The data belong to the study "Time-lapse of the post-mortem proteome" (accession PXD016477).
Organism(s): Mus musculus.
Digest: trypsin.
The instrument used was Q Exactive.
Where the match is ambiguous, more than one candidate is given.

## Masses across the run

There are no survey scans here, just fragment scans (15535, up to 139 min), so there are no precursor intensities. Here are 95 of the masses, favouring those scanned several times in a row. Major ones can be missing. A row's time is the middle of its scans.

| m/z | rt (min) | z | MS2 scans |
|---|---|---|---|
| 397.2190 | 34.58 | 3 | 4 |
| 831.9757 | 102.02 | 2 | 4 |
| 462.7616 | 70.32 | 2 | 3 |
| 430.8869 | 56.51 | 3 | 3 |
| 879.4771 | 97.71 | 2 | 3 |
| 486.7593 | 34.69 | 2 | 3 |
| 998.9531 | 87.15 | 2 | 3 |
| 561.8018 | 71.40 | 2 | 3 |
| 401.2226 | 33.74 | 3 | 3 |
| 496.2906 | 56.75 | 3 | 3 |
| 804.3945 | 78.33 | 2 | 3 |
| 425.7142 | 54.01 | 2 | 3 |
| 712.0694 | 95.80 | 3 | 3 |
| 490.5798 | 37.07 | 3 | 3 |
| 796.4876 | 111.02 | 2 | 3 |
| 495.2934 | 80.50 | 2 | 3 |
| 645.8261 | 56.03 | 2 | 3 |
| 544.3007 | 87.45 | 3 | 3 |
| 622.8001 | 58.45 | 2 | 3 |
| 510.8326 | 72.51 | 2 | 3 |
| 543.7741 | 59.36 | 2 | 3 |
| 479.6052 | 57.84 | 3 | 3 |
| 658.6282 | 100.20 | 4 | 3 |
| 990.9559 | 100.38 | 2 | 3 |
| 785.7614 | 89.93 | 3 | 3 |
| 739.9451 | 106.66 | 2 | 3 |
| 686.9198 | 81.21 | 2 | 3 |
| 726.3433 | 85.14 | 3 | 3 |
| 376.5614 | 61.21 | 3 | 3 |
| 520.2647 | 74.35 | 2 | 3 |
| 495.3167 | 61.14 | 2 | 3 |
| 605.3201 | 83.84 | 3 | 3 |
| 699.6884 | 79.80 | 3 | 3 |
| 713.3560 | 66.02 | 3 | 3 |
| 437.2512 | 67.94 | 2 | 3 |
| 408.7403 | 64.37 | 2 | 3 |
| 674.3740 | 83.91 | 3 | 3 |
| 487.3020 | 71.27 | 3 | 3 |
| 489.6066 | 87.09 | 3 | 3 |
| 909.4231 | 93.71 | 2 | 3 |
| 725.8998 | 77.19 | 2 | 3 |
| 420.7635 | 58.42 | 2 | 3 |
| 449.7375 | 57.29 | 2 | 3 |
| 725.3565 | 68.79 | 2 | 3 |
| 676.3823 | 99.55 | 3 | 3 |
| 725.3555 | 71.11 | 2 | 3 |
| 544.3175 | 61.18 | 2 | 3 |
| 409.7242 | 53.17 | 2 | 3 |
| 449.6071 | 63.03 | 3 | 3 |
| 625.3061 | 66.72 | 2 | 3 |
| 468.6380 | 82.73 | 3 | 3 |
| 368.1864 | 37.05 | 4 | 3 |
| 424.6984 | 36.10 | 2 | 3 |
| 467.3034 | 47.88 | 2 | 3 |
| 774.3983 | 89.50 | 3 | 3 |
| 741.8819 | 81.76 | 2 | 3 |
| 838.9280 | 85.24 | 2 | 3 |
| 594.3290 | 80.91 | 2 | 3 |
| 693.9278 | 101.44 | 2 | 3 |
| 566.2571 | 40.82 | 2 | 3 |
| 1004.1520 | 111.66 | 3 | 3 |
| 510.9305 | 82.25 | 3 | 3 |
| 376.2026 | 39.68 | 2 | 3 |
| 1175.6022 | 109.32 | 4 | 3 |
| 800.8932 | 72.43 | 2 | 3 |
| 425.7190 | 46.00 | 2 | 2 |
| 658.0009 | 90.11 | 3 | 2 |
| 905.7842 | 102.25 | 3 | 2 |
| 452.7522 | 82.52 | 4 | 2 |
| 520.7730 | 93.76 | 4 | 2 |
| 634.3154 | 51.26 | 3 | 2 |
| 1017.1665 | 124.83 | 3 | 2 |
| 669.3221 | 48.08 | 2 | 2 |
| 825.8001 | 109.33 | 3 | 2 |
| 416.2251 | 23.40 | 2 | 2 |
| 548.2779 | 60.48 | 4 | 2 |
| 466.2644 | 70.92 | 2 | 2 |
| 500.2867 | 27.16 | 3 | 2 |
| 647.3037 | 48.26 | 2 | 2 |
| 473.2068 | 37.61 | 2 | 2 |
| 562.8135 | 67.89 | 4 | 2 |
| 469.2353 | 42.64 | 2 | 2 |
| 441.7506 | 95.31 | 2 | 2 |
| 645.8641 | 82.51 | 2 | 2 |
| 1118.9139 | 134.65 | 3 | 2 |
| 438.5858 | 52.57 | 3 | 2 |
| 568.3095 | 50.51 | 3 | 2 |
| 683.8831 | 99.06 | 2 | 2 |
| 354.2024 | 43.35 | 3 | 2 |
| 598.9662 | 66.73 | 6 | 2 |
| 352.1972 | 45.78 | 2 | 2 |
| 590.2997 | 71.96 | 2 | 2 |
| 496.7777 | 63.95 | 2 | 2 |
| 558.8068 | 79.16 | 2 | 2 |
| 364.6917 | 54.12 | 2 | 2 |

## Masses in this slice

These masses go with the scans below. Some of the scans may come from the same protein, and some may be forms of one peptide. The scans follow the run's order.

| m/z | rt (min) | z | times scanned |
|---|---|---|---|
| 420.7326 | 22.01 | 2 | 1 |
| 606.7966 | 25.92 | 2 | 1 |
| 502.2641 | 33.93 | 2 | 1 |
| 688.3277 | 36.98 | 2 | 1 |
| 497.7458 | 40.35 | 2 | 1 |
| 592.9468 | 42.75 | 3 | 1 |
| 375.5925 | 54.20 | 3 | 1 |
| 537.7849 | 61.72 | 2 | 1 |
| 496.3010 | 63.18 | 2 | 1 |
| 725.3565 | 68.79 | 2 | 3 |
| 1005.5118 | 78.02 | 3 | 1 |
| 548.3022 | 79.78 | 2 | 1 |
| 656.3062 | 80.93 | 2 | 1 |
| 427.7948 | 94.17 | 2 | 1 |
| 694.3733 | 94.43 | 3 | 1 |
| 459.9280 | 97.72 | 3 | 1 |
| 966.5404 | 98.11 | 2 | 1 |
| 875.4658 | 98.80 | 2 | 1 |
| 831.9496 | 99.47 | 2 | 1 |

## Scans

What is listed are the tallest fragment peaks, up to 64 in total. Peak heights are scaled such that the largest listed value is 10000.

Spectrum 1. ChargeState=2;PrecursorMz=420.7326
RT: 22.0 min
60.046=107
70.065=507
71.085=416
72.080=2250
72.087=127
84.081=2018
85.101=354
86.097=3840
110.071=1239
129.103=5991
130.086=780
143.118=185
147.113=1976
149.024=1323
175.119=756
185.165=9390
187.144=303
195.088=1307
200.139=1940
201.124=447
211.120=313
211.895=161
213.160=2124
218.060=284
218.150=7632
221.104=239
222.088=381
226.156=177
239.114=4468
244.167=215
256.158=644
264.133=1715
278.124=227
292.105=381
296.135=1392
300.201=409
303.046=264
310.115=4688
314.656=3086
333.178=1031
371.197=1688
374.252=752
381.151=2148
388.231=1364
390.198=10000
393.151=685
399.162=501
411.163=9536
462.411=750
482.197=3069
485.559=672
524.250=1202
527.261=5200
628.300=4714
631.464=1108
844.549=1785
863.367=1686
Leading candidate: VITHGDAK [firm, 99%]
Protein: Myosin regulatory light chain 11 (Myl11, P97457)
Interpreted peaks: 72.08 = imm V, 84.08 = imm K-17, 86.10 = imm L/I, 110.07 = imm H, 129.10 = y1-18, 130.09 = y1-17, 147.11 = y1, 185.17 = a2, 195.09 = int(HG), 200.14 = y2-18, 201.12 = y2-17, 211.12 = int(TH-28), 213.16 = b2, 218.15 = y2, 221.10 = int(TH-18), 239.11 = int(TH), 264.13 = y5^2, 278.12 = int(THG-18), 296.14 = int(THG), 310.12 = int(HGD), 314.66 = y6^2, 333.18 = y3, 371.20 = y7^2, 381.15 = int(HGDA), 390.20 = y4, 411.16 = int(THGD), 527.26 = y5, 628.30 = y6

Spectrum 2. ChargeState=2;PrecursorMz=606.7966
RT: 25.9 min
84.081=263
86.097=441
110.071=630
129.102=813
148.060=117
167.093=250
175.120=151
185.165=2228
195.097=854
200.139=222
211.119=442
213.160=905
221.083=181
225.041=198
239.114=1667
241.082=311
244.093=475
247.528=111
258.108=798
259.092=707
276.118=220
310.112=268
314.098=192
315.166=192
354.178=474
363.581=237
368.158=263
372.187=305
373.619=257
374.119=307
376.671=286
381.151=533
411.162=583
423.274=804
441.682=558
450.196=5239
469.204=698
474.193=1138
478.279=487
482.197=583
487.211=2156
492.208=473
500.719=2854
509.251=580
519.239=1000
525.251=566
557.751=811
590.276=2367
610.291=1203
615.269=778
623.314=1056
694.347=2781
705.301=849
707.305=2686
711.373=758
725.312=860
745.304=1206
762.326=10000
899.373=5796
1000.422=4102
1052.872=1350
Against scan 1, the neutral mass is about 372.13 Da heavier. Shared peaks include scan 1's b2. Moved by the same mass: that scan's y1 to 519.24 (y4 here), y2 to 590.28 (y5 here), y3 to 705.30 (y6 here), y4 to 762.33 (y7 here), y5 to 899.37 (y8 here).
Leading candidate: VITHGDAKDQE [firm, 99%]
Protein: Myosin regulatory light chain 11 (Myl11, P97457)
Interpreted peaks: 84.08 = imm K-17, 86.10 = imm L/I, 110.07 = imm H, 148.06 = y1, 185.17 = a2, 200.14 = int(AK), 211.12 = int(TH-28), 213.16 = b2, 239.11 = int(TH), 244.09 = int(DQ), 258.11 = y2-18, 259.09 = y2-17, 276.12 = y2, 310.11 = int(HGD), 315.17 = int(DAK), 372.19 = int(KDQ), 374.12 = y3-17, 381.15 = int(HGDA), 411.16 = int(THGD), 441.68 = y8-17^2, 450.20 = y8^2, 492.21 = y9-17^2, 500.72 = y9^2, 519.24 = y4, 590.28 = y5, 623.31 = b6, 694.35 = b7, 705.30 = y6, 745.30 = y7-17, 762.33 = y7, 899.37 = y8, 1000.42 = y9

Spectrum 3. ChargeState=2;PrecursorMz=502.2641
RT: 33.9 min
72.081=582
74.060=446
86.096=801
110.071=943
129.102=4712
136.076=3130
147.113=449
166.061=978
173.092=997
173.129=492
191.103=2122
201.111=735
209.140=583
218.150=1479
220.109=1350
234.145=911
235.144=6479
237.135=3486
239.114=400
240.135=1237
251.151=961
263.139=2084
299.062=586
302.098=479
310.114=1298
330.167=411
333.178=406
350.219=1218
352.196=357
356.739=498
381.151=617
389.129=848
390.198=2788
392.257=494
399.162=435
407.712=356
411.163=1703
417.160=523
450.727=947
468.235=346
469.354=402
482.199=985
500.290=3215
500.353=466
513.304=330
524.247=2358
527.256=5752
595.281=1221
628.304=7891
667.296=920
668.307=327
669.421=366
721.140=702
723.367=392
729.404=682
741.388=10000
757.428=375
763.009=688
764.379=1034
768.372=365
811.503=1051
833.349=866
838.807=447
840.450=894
Relative to scan 1, the neutral mass is about 163.06 Da heavier. The peaks in common include scan 1's y1, y2, y3, y4, y5 and y6.
Leading candidate: YVITHGDAK [firm, 99%]
Protein: Myosin regulatory light chain 11 (Myl11, P97457)
Interpreted peaks: 72.08 = imm V, 74.06 = imm T, 86.10 = imm L/I, 110.07 = imm H, 129.10 = y1-18, 136.08 = imm Y, 147.11 = y1, 218.15 = y2, 235.14 = a2, 239.11 = int(TH), 263.14 = b2, 310.11 = int(HGD), 333.18 = y3, 352.20 = int(ITH), 381.15 = int(HGDA), 390.20 = y4, 411.16 = int(THGD), 527.26 = y5, 628.30 = y6, 741.39 = y7, 768.37 = b7-18, 840.45 = y8

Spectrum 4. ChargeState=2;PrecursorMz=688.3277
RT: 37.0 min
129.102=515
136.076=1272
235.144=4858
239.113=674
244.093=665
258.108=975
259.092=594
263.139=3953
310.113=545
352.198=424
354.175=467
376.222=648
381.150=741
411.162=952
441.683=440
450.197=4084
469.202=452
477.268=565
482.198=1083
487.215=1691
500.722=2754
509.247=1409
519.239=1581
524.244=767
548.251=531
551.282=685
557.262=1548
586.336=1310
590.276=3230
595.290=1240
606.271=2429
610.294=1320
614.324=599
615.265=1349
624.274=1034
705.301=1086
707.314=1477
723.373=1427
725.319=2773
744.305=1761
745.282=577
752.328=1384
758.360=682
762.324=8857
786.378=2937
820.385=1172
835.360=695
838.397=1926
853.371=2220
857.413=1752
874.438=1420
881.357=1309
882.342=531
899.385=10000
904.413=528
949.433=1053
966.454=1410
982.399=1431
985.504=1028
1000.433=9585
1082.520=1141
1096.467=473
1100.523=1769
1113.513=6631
Against scan 2, the neutral mass is about 163.06 Da heavier. The peaks in common include that scan's y4, y5, y6, y7, y8, y8^2, y9 and y9^2. Moved by the same mass: that scan's b2 to 376.22 (b3 here), b6 to 786.38 (b7 here), b7 to 857.41 (b8 here).
Leading candidate: YVITHGDAKDQE [firm, 99%]
Protein: Myosin regulatory light chain 11 (Myl11, P97457)
Interpreted peaks: 136.08 = imm Y, 235.14 = a2, 239.11 = int(TH), 244.09 = int(DQ), 258.11 = y2-18, 259.09 = y2-17, 263.14 = b2, 310.11 = int(HGD), 352.20 = int(ITH), 376.22 = b3, 381.15 = int(HGDA), 411.16 = int(THGD), 441.68 = y8-17^2, 450.20 = y8^2, 477.27 = b4, 500.72 = y9^2, 519.24 = y4, 548.25 = y10-18^2, 557.26 = y10^2, 586.34 = a5, 590.28 = y5, 614.32 = b5, 705.30 = y6, 744.31 = y7-18, 762.32 = y7, 786.38 = b7, 857.41 = b8, 899.39 = y8, 985.50 = b9, 1000.43 = y9, 1082.52 = b10-18, 1100.52 = b10, 1113.51 = y10

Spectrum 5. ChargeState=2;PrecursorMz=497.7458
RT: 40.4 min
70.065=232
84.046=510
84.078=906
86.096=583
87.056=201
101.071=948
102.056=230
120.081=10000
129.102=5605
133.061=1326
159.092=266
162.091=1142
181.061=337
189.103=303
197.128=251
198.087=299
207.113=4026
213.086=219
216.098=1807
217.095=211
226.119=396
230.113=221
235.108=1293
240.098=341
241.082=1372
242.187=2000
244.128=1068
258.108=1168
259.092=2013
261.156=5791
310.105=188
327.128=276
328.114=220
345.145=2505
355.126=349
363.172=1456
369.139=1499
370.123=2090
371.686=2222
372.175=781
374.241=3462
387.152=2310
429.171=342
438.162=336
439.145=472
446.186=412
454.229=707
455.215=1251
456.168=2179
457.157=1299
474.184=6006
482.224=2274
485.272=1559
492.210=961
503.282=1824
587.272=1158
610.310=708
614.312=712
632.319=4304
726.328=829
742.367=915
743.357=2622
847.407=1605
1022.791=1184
Leading candidate: FSQEEIKN [firm, 99%]
Protein: Myosin regulatory light chain 11 (Myl11, P97457)
Interpreted peaks: 86.10 = imm L/I, 87.06 = imm N, 101.07 = imm Q, 102.06 = imm E, 120.08 = imm F, 133.06 = y1, 198.09 = int(SQ-18), 207.11 = a2, 216.10 = int(SQ), 217.10 = b2-18, 230.11 = int(QE-28), 235.11 = b2, 240.10 = int(QE-18), 241.08 = int(EE-18), 242.19 = int(IK), 244.13 = y2-17, 258.11 = int(QE), 259.09 = int(EE), 261.16 = y2, 363.17 = b3, 369.14 = int(QEE-18), 371.69 = y6-18^2, 372.18 = int(EEI), 374.24 = y3, 387.15 = int(QEE), 474.18 = int(SQEE), 485.27 = y4-18, 492.21 = b4, 503.28 = y4, 614.31 = y5-18, 632.32 = y5, 742.37 = y6-18, 743.36 = y6-17, 847.41 = y7

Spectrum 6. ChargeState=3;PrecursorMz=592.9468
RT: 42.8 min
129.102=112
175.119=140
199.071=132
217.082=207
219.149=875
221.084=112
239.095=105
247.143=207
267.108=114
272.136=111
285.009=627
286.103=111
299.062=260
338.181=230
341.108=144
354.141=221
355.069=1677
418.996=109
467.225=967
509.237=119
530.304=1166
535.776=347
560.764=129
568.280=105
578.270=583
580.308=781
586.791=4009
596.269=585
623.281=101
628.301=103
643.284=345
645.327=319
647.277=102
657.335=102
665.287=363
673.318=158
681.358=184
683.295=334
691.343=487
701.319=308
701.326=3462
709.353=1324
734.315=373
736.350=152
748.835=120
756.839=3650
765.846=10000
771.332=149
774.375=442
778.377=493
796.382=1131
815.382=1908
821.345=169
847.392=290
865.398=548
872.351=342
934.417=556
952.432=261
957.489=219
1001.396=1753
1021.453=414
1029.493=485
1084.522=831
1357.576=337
Leading candidate: FVEGGDAGNREDQINR [firm, 99%]
Protein: Large ribosomal subunit protein uL30 (Rpl7, P14148)
Interpreted peaks: 175.12 = y1, 219.15 = a2, 247.14 = b2, 272.14 = y2-17, 530.30 = y4, 586.79 = y10^2, 628.30 = y5-17, 645.33 = y5, 701.33 = y13^2, 756.84 = y14-18^2, 765.85 = y14^2, 774.38 = y6, 815.38 = y15^2, 1357.58 = b13-18

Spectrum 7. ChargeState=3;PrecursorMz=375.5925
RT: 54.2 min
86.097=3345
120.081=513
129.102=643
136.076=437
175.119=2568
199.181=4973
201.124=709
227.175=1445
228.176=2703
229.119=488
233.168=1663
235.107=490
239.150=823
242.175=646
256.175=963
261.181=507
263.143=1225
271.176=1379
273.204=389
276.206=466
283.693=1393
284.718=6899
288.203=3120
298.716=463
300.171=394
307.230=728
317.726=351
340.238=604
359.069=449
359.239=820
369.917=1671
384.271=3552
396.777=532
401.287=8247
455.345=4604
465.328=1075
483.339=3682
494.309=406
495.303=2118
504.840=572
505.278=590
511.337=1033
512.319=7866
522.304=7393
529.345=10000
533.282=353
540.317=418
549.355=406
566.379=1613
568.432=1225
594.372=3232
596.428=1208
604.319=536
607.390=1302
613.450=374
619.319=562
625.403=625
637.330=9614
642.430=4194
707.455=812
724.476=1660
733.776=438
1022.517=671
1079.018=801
Leading candidate: VRKVLQLLR [firm, 99%]
Protein: Large ribosomal subunit protein uL30 (Rpl7, P14148)
Interpreted peaks: 86.10 = imm L/I, 120.08 = b2-17^2, 175.12 = y1, 199.18 = int(LL-28), 227.18 = int(LL), 233.17 = b4-18^2, 239.15 = b2-17, 242.18 = b4^2, 256.18 = b2, 271.18 = y2-17, 288.20 = y2, 298.72 = b5^2, 369.92 = parent-17^3, 384.27 = b3, 401.29 = y3, 455.35 = a4, 465.33 = b4-18, 483.34 = b4, 504.84 = y8-17^2, 511.34 = y4-18, 512.32 = y4-17, 529.35 = y4, 568.43 = a5, 596.43 = b5, 625.40 = y5-17, 642.43 = y5, 707.46 = b6-17, 724.48 = b6

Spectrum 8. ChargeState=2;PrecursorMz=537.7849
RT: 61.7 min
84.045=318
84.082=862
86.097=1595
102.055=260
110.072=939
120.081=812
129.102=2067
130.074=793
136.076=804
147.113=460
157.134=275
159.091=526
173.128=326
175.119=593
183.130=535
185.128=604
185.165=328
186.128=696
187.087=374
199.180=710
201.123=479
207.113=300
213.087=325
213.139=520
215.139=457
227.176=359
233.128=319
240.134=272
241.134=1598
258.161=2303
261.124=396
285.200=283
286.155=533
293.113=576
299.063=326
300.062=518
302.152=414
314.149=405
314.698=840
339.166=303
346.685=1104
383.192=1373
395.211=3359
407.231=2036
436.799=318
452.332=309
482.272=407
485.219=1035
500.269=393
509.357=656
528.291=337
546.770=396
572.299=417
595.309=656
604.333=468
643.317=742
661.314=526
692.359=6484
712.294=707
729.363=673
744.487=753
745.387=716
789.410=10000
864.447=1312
Leading candidate: WVPPSTPYK [firm, 98%]
Protein: NADH dehydrogenase [ubiquinone] 1 alpha subcomplex subunit 12 (Ndufa12, Q7TMF3)
Interpreted peaks: 84.08 = imm K-17, 129.10 = y1-18, 136.08 = imm Y, 147.11 = y1, 159.09 = imm W, 233.13 = int(PY-28), 258.16 = a2, 261.12 = int(PY), 286.16 = b2, 346.69 = y6^2, 383.19 = int(PPST), 395.21 = y7^2, 407.23 = y3, 595.31 = y5, 692.36 = y6, 789.41 = y7

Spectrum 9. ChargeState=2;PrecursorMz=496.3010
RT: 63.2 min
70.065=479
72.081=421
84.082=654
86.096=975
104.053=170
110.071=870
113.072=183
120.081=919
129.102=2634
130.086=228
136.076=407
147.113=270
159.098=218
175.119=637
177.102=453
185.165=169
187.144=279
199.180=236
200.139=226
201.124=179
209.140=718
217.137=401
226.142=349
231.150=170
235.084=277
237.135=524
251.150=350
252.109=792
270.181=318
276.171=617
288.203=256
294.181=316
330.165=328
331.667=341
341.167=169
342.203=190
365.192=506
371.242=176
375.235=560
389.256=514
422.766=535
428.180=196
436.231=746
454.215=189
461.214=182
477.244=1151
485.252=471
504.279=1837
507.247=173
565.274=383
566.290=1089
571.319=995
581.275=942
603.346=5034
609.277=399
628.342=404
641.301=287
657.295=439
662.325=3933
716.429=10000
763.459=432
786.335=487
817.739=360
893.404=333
Leading candidate: KFLLDSLR [tentative, 55%] / KLFLDSLR [speculative, 20%]
Two adjacent residues could be the other way round.
Interpreted peaks (first sequence): 84.08 = imm K-17, 86.10 = imm L/I, 120.08 = imm F, 175.12 = y1, 276.17 = b2, 288.20 = y2, 342.20 = int(LLD), 371.24 = b3-18, 375.24 = y3, 389.26 = b3, 603.35 = y5, 716.43 = y6

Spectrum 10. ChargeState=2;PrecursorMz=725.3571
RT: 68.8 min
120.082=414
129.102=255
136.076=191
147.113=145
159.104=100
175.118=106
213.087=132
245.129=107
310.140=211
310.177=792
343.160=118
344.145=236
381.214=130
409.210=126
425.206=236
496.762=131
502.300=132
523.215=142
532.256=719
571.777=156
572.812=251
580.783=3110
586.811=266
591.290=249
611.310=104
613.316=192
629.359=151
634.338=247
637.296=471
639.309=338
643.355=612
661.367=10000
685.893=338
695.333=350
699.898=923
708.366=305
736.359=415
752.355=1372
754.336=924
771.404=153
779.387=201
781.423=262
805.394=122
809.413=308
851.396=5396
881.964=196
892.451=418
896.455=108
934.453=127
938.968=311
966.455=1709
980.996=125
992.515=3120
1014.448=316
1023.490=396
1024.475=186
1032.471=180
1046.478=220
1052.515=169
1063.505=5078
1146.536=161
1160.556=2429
Leading candidate: AAFPPDVGGNVDYK [firm, 99%]
Protein: Myosin regulatory light chain 11 (Myl11, P97457)
Interpreted peaks: 120.08 = imm F, 129.10 = y1-18, 136.08 = imm Y, 147.11 = y1, 310.14 = int(PPD), 310.18 = y2, 409.21 = int(PPDV), 425.21 = y3, 532.26 = y10^2, 571.78 = y11-18^2, 580.78 = y11^2, 695.33 = y6, 752.36 = y7, 966.46 = y9, 1046.48 = y10-17, 1063.51 = y10, 1160.56 = y11

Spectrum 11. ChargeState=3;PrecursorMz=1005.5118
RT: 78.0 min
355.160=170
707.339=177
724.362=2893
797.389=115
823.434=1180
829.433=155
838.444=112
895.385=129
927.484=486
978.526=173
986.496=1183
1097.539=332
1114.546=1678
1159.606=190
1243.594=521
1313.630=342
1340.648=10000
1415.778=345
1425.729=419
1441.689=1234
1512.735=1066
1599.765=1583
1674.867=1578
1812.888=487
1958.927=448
Leading candidate: KFIWTNHKFNVSATPEQYVPYSTTR [firm, 99%]
Protein: NADH dehydrogenase [ubiquinone] 1 alpha subcomplex subunit 12 (Ndufa12, Q7TMF3)
Interpreted peaks: 355.16 = int(PEQ), 707.34 = y6-17, 724.36 = y6, 823.43 = y7, 829.43 = b14-17^2, 927.48 = b7, 986.50 = y8, 1097.54 = y9-17, 1114.55 = y9, 1243.59 = y10, 1313.63 = y22^2, 1340.65 = y11, 1415.78 = b11, 1441.69 = y12, 1512.74 = y13, 1599.77 = y14, 1674.87 = b14, 1812.89 = y16

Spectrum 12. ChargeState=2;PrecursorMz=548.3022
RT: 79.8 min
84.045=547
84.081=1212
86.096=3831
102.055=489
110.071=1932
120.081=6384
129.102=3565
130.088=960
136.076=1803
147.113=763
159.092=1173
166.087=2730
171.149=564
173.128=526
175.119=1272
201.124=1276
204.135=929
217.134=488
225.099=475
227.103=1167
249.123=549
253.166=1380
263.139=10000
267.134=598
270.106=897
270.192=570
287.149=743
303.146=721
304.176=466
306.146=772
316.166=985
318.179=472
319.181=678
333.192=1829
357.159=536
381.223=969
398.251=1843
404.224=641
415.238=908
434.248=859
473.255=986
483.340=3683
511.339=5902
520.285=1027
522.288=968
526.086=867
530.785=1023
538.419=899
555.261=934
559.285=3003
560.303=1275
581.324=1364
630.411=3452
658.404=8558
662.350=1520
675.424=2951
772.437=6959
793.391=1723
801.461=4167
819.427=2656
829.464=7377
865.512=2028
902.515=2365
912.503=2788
Leading candidate: LRQIFNGTF [firm, 99%]
Protein: Large ribosomal subunit protein uL30 (Rpl7, P14148)
Interpreted peaks: 84.05 = imm Q-17, 86.10 = imm L/I, 120.08 = imm F, 166.09 = y1, 249.12 = y2-18, 253.17 = b2-17, 267.13 = y2, 270.19 = b2, 306.15 = y3-18, 381.22 = b3-17, 398.25 = b3, 415.24 = b7^2, 483.34 = a4, 511.34 = b4, 630.41 = a5, 658.40 = b5, 829.46 = b7, 912.50 = b8-18

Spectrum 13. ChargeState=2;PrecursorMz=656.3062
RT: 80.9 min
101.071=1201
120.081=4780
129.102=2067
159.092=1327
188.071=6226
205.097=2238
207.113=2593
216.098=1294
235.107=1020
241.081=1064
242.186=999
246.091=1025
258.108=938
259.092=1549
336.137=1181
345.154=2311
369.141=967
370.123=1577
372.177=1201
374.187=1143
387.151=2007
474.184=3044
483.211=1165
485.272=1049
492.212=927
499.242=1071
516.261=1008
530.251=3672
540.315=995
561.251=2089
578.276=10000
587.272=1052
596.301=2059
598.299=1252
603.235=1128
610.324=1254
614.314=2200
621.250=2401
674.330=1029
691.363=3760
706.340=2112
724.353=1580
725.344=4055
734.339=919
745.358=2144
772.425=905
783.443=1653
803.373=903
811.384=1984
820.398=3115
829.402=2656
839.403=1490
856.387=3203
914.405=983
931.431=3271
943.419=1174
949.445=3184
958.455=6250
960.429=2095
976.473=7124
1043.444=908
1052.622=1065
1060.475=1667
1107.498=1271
Against scan 5, this peptide measures about 317.12 Da heavier. Shared peaks include scan 5's b2 and b4. Moved by the same mass: scan 5's y2 to 578.28 (y4 here), y3 to 691.36 (y5 here), y4 to 820.40 (y6 here), y5 to 949.45 (y7 here).
Leading candidate: FSQEEIKNMW [firm, 99%]
Protein: Myosin regulatory light chain 11 (Myl11, P97457)
Interpreted peaks: 101.07 = imm Q, 120.08 = imm F, 159.09 = imm W, 205.10 = y1, 207.11 = a2, 216.10 = int(SQ), 235.11 = b2, 241.08 = int(EE-18), 242.19 = int(IK), 246.09 = int(NM), 258.11 = int(QE), 259.09 = int(EE), 336.14 = y2, 345.15 = b3-18, 369.14 = int(QEE-18), 372.18 = int(EEI), 374.19 = int(KNM), 387.15 = int(QEE), 474.18 = int(SQEE), 485.27 = int(EIKN), 492.21 = b4, 530.25 = y8-18^2, 561.25 = y4-17, 578.28 = y4, 603.24 = b5-18, 621.25 = b5, 674.33 = y5-17, 691.36 = y5, 706.34 = a6, 734.34 = b6, 803.37 = y6-17, 820.40 = y6, 931.43 = y7-18, 949.45 = y7, 958.46 = b8-18, 976.47 = b8, 1060.48 = y8-17, 1107.50 = b9

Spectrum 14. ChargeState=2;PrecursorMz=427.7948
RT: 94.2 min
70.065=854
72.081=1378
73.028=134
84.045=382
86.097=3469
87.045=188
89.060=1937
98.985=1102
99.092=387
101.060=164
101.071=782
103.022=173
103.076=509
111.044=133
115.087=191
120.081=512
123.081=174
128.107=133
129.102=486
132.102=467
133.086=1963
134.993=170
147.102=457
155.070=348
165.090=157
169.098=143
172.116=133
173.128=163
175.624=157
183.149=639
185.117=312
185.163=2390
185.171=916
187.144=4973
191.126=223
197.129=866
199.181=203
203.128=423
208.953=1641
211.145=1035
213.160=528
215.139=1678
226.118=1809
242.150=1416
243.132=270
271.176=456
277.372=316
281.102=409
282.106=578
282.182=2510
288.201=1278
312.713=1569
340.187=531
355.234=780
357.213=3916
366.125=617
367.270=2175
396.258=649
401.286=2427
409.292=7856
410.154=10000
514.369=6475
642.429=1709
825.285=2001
Leading candidate: VLQLLRL [good, 95%]
Protein: Large ribosomal subunit protein uL30 (Rpl7, P14148) (or a close relative)
Interpreted peaks: 72.08 = imm V, 84.05 = imm Q-17, 86.10 = imm L/I, 101.07 = imm Q, 132.10 = y1, 185.16 = a2, 213.16 = b2, 271.18 = y2-17, 288.20 = y2, 355.23 = int(LQL), 401.29 = y3, 514.37 = y4, 642.43 = y5

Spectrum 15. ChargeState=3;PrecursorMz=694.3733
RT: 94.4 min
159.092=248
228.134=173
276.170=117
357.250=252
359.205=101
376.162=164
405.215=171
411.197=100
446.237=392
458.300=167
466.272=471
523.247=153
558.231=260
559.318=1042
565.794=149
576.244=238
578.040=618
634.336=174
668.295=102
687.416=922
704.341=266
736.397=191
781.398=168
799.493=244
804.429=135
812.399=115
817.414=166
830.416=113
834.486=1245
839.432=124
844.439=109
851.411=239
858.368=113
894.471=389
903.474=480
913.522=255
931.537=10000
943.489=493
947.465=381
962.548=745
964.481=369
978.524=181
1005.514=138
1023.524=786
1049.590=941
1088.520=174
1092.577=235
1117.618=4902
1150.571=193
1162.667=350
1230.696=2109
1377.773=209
Leading candidate: FKEANNFLWPFKLSSPR [firm, 99%]
Protein: Large ribosomal subunit protein uL30 (Rpl7, P14148)
Interpreted peaks: 159.09 = imm W, 276.17 = b2, 359.21 = y3, 376.16 = int(NNF), 405.22 = b3, 446.24 = y4, 466.27 = y8^2, 559.32 = y5, 687.42 = y6, 704.34 = b6, 834.49 = y7, 851.41 = b7, 894.47 = y15-18^2, 903.47 = y15^2, 913.52 = y8-18, 931.54 = y8, 947.47 = b8-17, 1117.62 = y9, 1150.57 = b9, 1230.70 = y10, 1377.77 = y11

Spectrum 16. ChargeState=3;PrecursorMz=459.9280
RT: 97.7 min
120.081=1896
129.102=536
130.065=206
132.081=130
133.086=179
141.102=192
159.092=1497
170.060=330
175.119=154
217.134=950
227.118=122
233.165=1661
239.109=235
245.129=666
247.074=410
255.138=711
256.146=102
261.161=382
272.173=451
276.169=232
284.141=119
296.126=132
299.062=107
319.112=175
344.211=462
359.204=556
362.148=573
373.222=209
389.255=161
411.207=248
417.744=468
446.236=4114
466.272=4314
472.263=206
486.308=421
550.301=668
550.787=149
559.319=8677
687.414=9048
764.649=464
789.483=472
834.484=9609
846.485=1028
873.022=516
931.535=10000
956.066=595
Relative to scan 15, this peptide measures about 703.34 Da lighter. The peaks in common include scan 15's y3, y4, y5, y6, y7, y8 and y8^2.
Leading candidate: FLWPFKLSSPR [firm, 99%]
Protein: Large ribosomal subunit protein uL30 (Rpl7, P14148)
Interpreted peaks: 120.08 = imm F, 159.09 = imm W, 175.12 = y1, 217.13 = int(PF-28), 233.17 = a2, 245.13 = int(PF), 256.15 = int(WP-28), 261.16 = b2, 272.17 = y2, 276.17 = int(FK), 284.14 = int(WP), 344.21 = y6^2, 359.20 = y3, 373.22 = int(PFK), 389.26 = int(FKL), 417.74 = y7^2, 446.24 = y4, 466.27 = y8^2, 486.31 = int(PFKL), 550.30 = y9-18^2, 559.32 = y5, 687.41 = y6, 834.48 = y7, 931.54 = y8

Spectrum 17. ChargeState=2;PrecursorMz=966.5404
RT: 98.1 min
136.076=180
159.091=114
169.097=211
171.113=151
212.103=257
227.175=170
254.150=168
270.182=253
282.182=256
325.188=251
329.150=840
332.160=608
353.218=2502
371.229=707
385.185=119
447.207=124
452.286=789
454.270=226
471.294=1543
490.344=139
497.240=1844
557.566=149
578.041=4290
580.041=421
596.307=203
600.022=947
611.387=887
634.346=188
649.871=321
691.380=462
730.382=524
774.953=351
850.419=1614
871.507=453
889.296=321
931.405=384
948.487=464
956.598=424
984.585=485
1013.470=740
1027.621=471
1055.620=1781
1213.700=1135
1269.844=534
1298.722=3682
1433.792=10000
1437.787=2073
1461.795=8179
Leading candidate: LRIVEPYIAWGYPNLK [good, 90%]
Protein: Large ribosomal subunit protein uL30 (Rpl7, P14148)
Interpreted peaks: 136.08 = imm Y, 159.09 = imm W, 325.19 = int(PNL), 454.27 = y4-17, 471.29 = y4, 611.39 = b5, 634.35 = y5, 649.87 = b11^2, 691.38 = y6, 871.51 = b7, 948.49 = y8, 956.60 = a8, 984.59 = b8, 1055.62 = b9, 1298.72 = b11, 1433.79 = a12, 1461.80 = b12

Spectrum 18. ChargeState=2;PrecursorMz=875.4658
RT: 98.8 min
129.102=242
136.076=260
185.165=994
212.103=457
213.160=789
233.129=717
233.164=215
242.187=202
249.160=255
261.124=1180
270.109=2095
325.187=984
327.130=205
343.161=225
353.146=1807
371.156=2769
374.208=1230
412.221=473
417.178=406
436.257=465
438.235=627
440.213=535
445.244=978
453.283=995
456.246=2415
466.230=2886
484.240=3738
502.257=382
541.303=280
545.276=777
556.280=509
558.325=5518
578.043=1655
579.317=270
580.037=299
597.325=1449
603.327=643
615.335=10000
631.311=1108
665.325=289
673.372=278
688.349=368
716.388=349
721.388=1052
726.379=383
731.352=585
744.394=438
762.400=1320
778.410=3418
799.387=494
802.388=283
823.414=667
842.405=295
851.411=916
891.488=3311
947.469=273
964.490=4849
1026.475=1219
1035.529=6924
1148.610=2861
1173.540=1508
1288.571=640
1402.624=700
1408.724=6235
Leading candidate: IVEPYIAWGYPNLKS [firm, 99%]
Protein: Large ribosomal subunit protein uL30 (Rpl7, P14148)
Interpreted peaks: 136.08 = imm Y, 185.17 = a2, 213.16 = b2, 325.19 = int(PNL), 374.21 = int(PYI), 445.24 = int(PYIA), 453.28 = int(PNLK), 541.30 = y5-17, 558.33 = y5, 688.35 = int(PYIAWG), 721.39 = y6, 778.41 = y7, 947.47 = y8-17, 964.49 = y8, 1035.53 = y9, 1148.61 = y10, 1408.72 = y12

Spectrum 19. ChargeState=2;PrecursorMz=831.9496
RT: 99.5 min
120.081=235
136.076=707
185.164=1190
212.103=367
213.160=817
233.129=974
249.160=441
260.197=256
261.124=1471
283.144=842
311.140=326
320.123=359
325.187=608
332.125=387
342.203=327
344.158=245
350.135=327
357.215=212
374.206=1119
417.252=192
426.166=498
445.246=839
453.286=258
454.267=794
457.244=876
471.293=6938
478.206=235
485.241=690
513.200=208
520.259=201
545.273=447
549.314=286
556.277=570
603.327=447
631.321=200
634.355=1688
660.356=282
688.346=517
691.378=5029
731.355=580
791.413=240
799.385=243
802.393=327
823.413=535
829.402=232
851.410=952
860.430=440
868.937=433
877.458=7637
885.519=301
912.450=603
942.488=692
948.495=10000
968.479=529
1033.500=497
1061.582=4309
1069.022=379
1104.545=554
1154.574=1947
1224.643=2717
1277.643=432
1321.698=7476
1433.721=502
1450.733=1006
Relative to scan 18, the neutral mass is about 87.03 Da lighter. Recurring here: scan 18's b2. Moved by the same mass: scan 18's y5 to 471.29 (y4 here), y6 to 634.36 (y5 here), y7 to 691.38 (y6 here), y8 to 877.46 (y7 here), y9 to 948.50 (y8 here).
Leading candidate: IVEPYIAWGYPNLK [firm, 99%]
Protein: Large ribosomal subunit protein uL30 (Rpl7, P14148)
Interpreted peaks: 136.08 = imm Y, 185.16 = a2, 212.10 = int(PN), 213.16 = b2, 233.13 = int(PY-28), 260.20 = y2, 261.12 = int(PY), 325.19 = int(PNL), 342.20 = b3, 357.22 = y3-17, 374.21 = int(PYI), 445.25 = int(PYIA), 453.29 = y4-18, 454.27 = y4-17, 471.29 = y4, 478.21 = int(AWGY), 631.32 = int(PYIAW), 634.36 = y5, 688.35 = int(PYIAWG), 691.38 = y6, 860.43 = y7-17, 877.46 = y7, 948.50 = y8, 1061.58 = y9, 1224.64 = y10, 1321.70 = y11, 1433.72 = y12-17, 1450.73 = y12

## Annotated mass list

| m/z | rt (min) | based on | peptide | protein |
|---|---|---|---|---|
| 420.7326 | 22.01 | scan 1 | VITHGDAK | Myl11 |
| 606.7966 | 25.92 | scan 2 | VITHGDAKDQE | Myl11 |
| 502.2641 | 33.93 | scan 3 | YVITHGDAK | Myl11 |
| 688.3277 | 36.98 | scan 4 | YVITHGDAKDQE | Myl11 |
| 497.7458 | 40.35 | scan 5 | FSQEEIKN | Myl11 |
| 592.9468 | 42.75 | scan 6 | FVEGGDAGNREDQINR | Rpl7 |
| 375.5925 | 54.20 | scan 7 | VRKVLQLLR | Rpl7 |
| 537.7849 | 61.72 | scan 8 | WVPPSTPYK | Ndufa12 |
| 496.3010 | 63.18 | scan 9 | KFLLDSLR (uncertain) | - |
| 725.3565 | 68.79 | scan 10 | AAFPPDVGGNVDYK | Myl11 |
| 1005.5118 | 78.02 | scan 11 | KFIWTNHKFNVSATPEQYVPYSTTR | Ndufa12 |
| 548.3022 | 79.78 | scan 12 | LRQIFNGTF | Rpl7 |
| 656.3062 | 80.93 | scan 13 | FSQEEIKNMW | Myl11 |
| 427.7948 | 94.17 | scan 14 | VLQLLRL | Rpl7 (or a close relative) |
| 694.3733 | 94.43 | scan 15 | FKEANNFLWPFKLSSPR | Rpl7 |
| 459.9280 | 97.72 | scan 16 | FLWPFKLSSPR | Rpl7 |
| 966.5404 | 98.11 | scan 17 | LRIVEPYIAWGYPNLK | Rpl7 |
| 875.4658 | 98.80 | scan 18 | IVEPYIAWGYPNLKS | Rpl7 |
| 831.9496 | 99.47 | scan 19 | IVEPYIAWGYPNLK | Rpl7 |

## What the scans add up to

- Scans 1, 2, 3, 4, 5, 10 and 13: 7 peptides of Myosin regulatory light chain 11 (Myl11, P97457). These scans cover residues 131-154 and 158-169 of its 169 residues.
- Scans 6, 7, 12, 14, 15, 16, 17, 18 and 19: 9 peptides of Large ribosomal subunit protein uL30 (Rpl7, P14148). These scans cover residues 127-144, 155-171, 223-239 and 249-264 of its 270 residues. 1 of the peptides could also come from a close relative.
- Scans 8 and 11: 2 peptides of NADH dehydrogenase [ubiquinone] 1 alpha subcomplex subunit 12 (Ndufa12, Q7TMF3). These scans cover residues 107-131 and 137-145 of its 145 residues.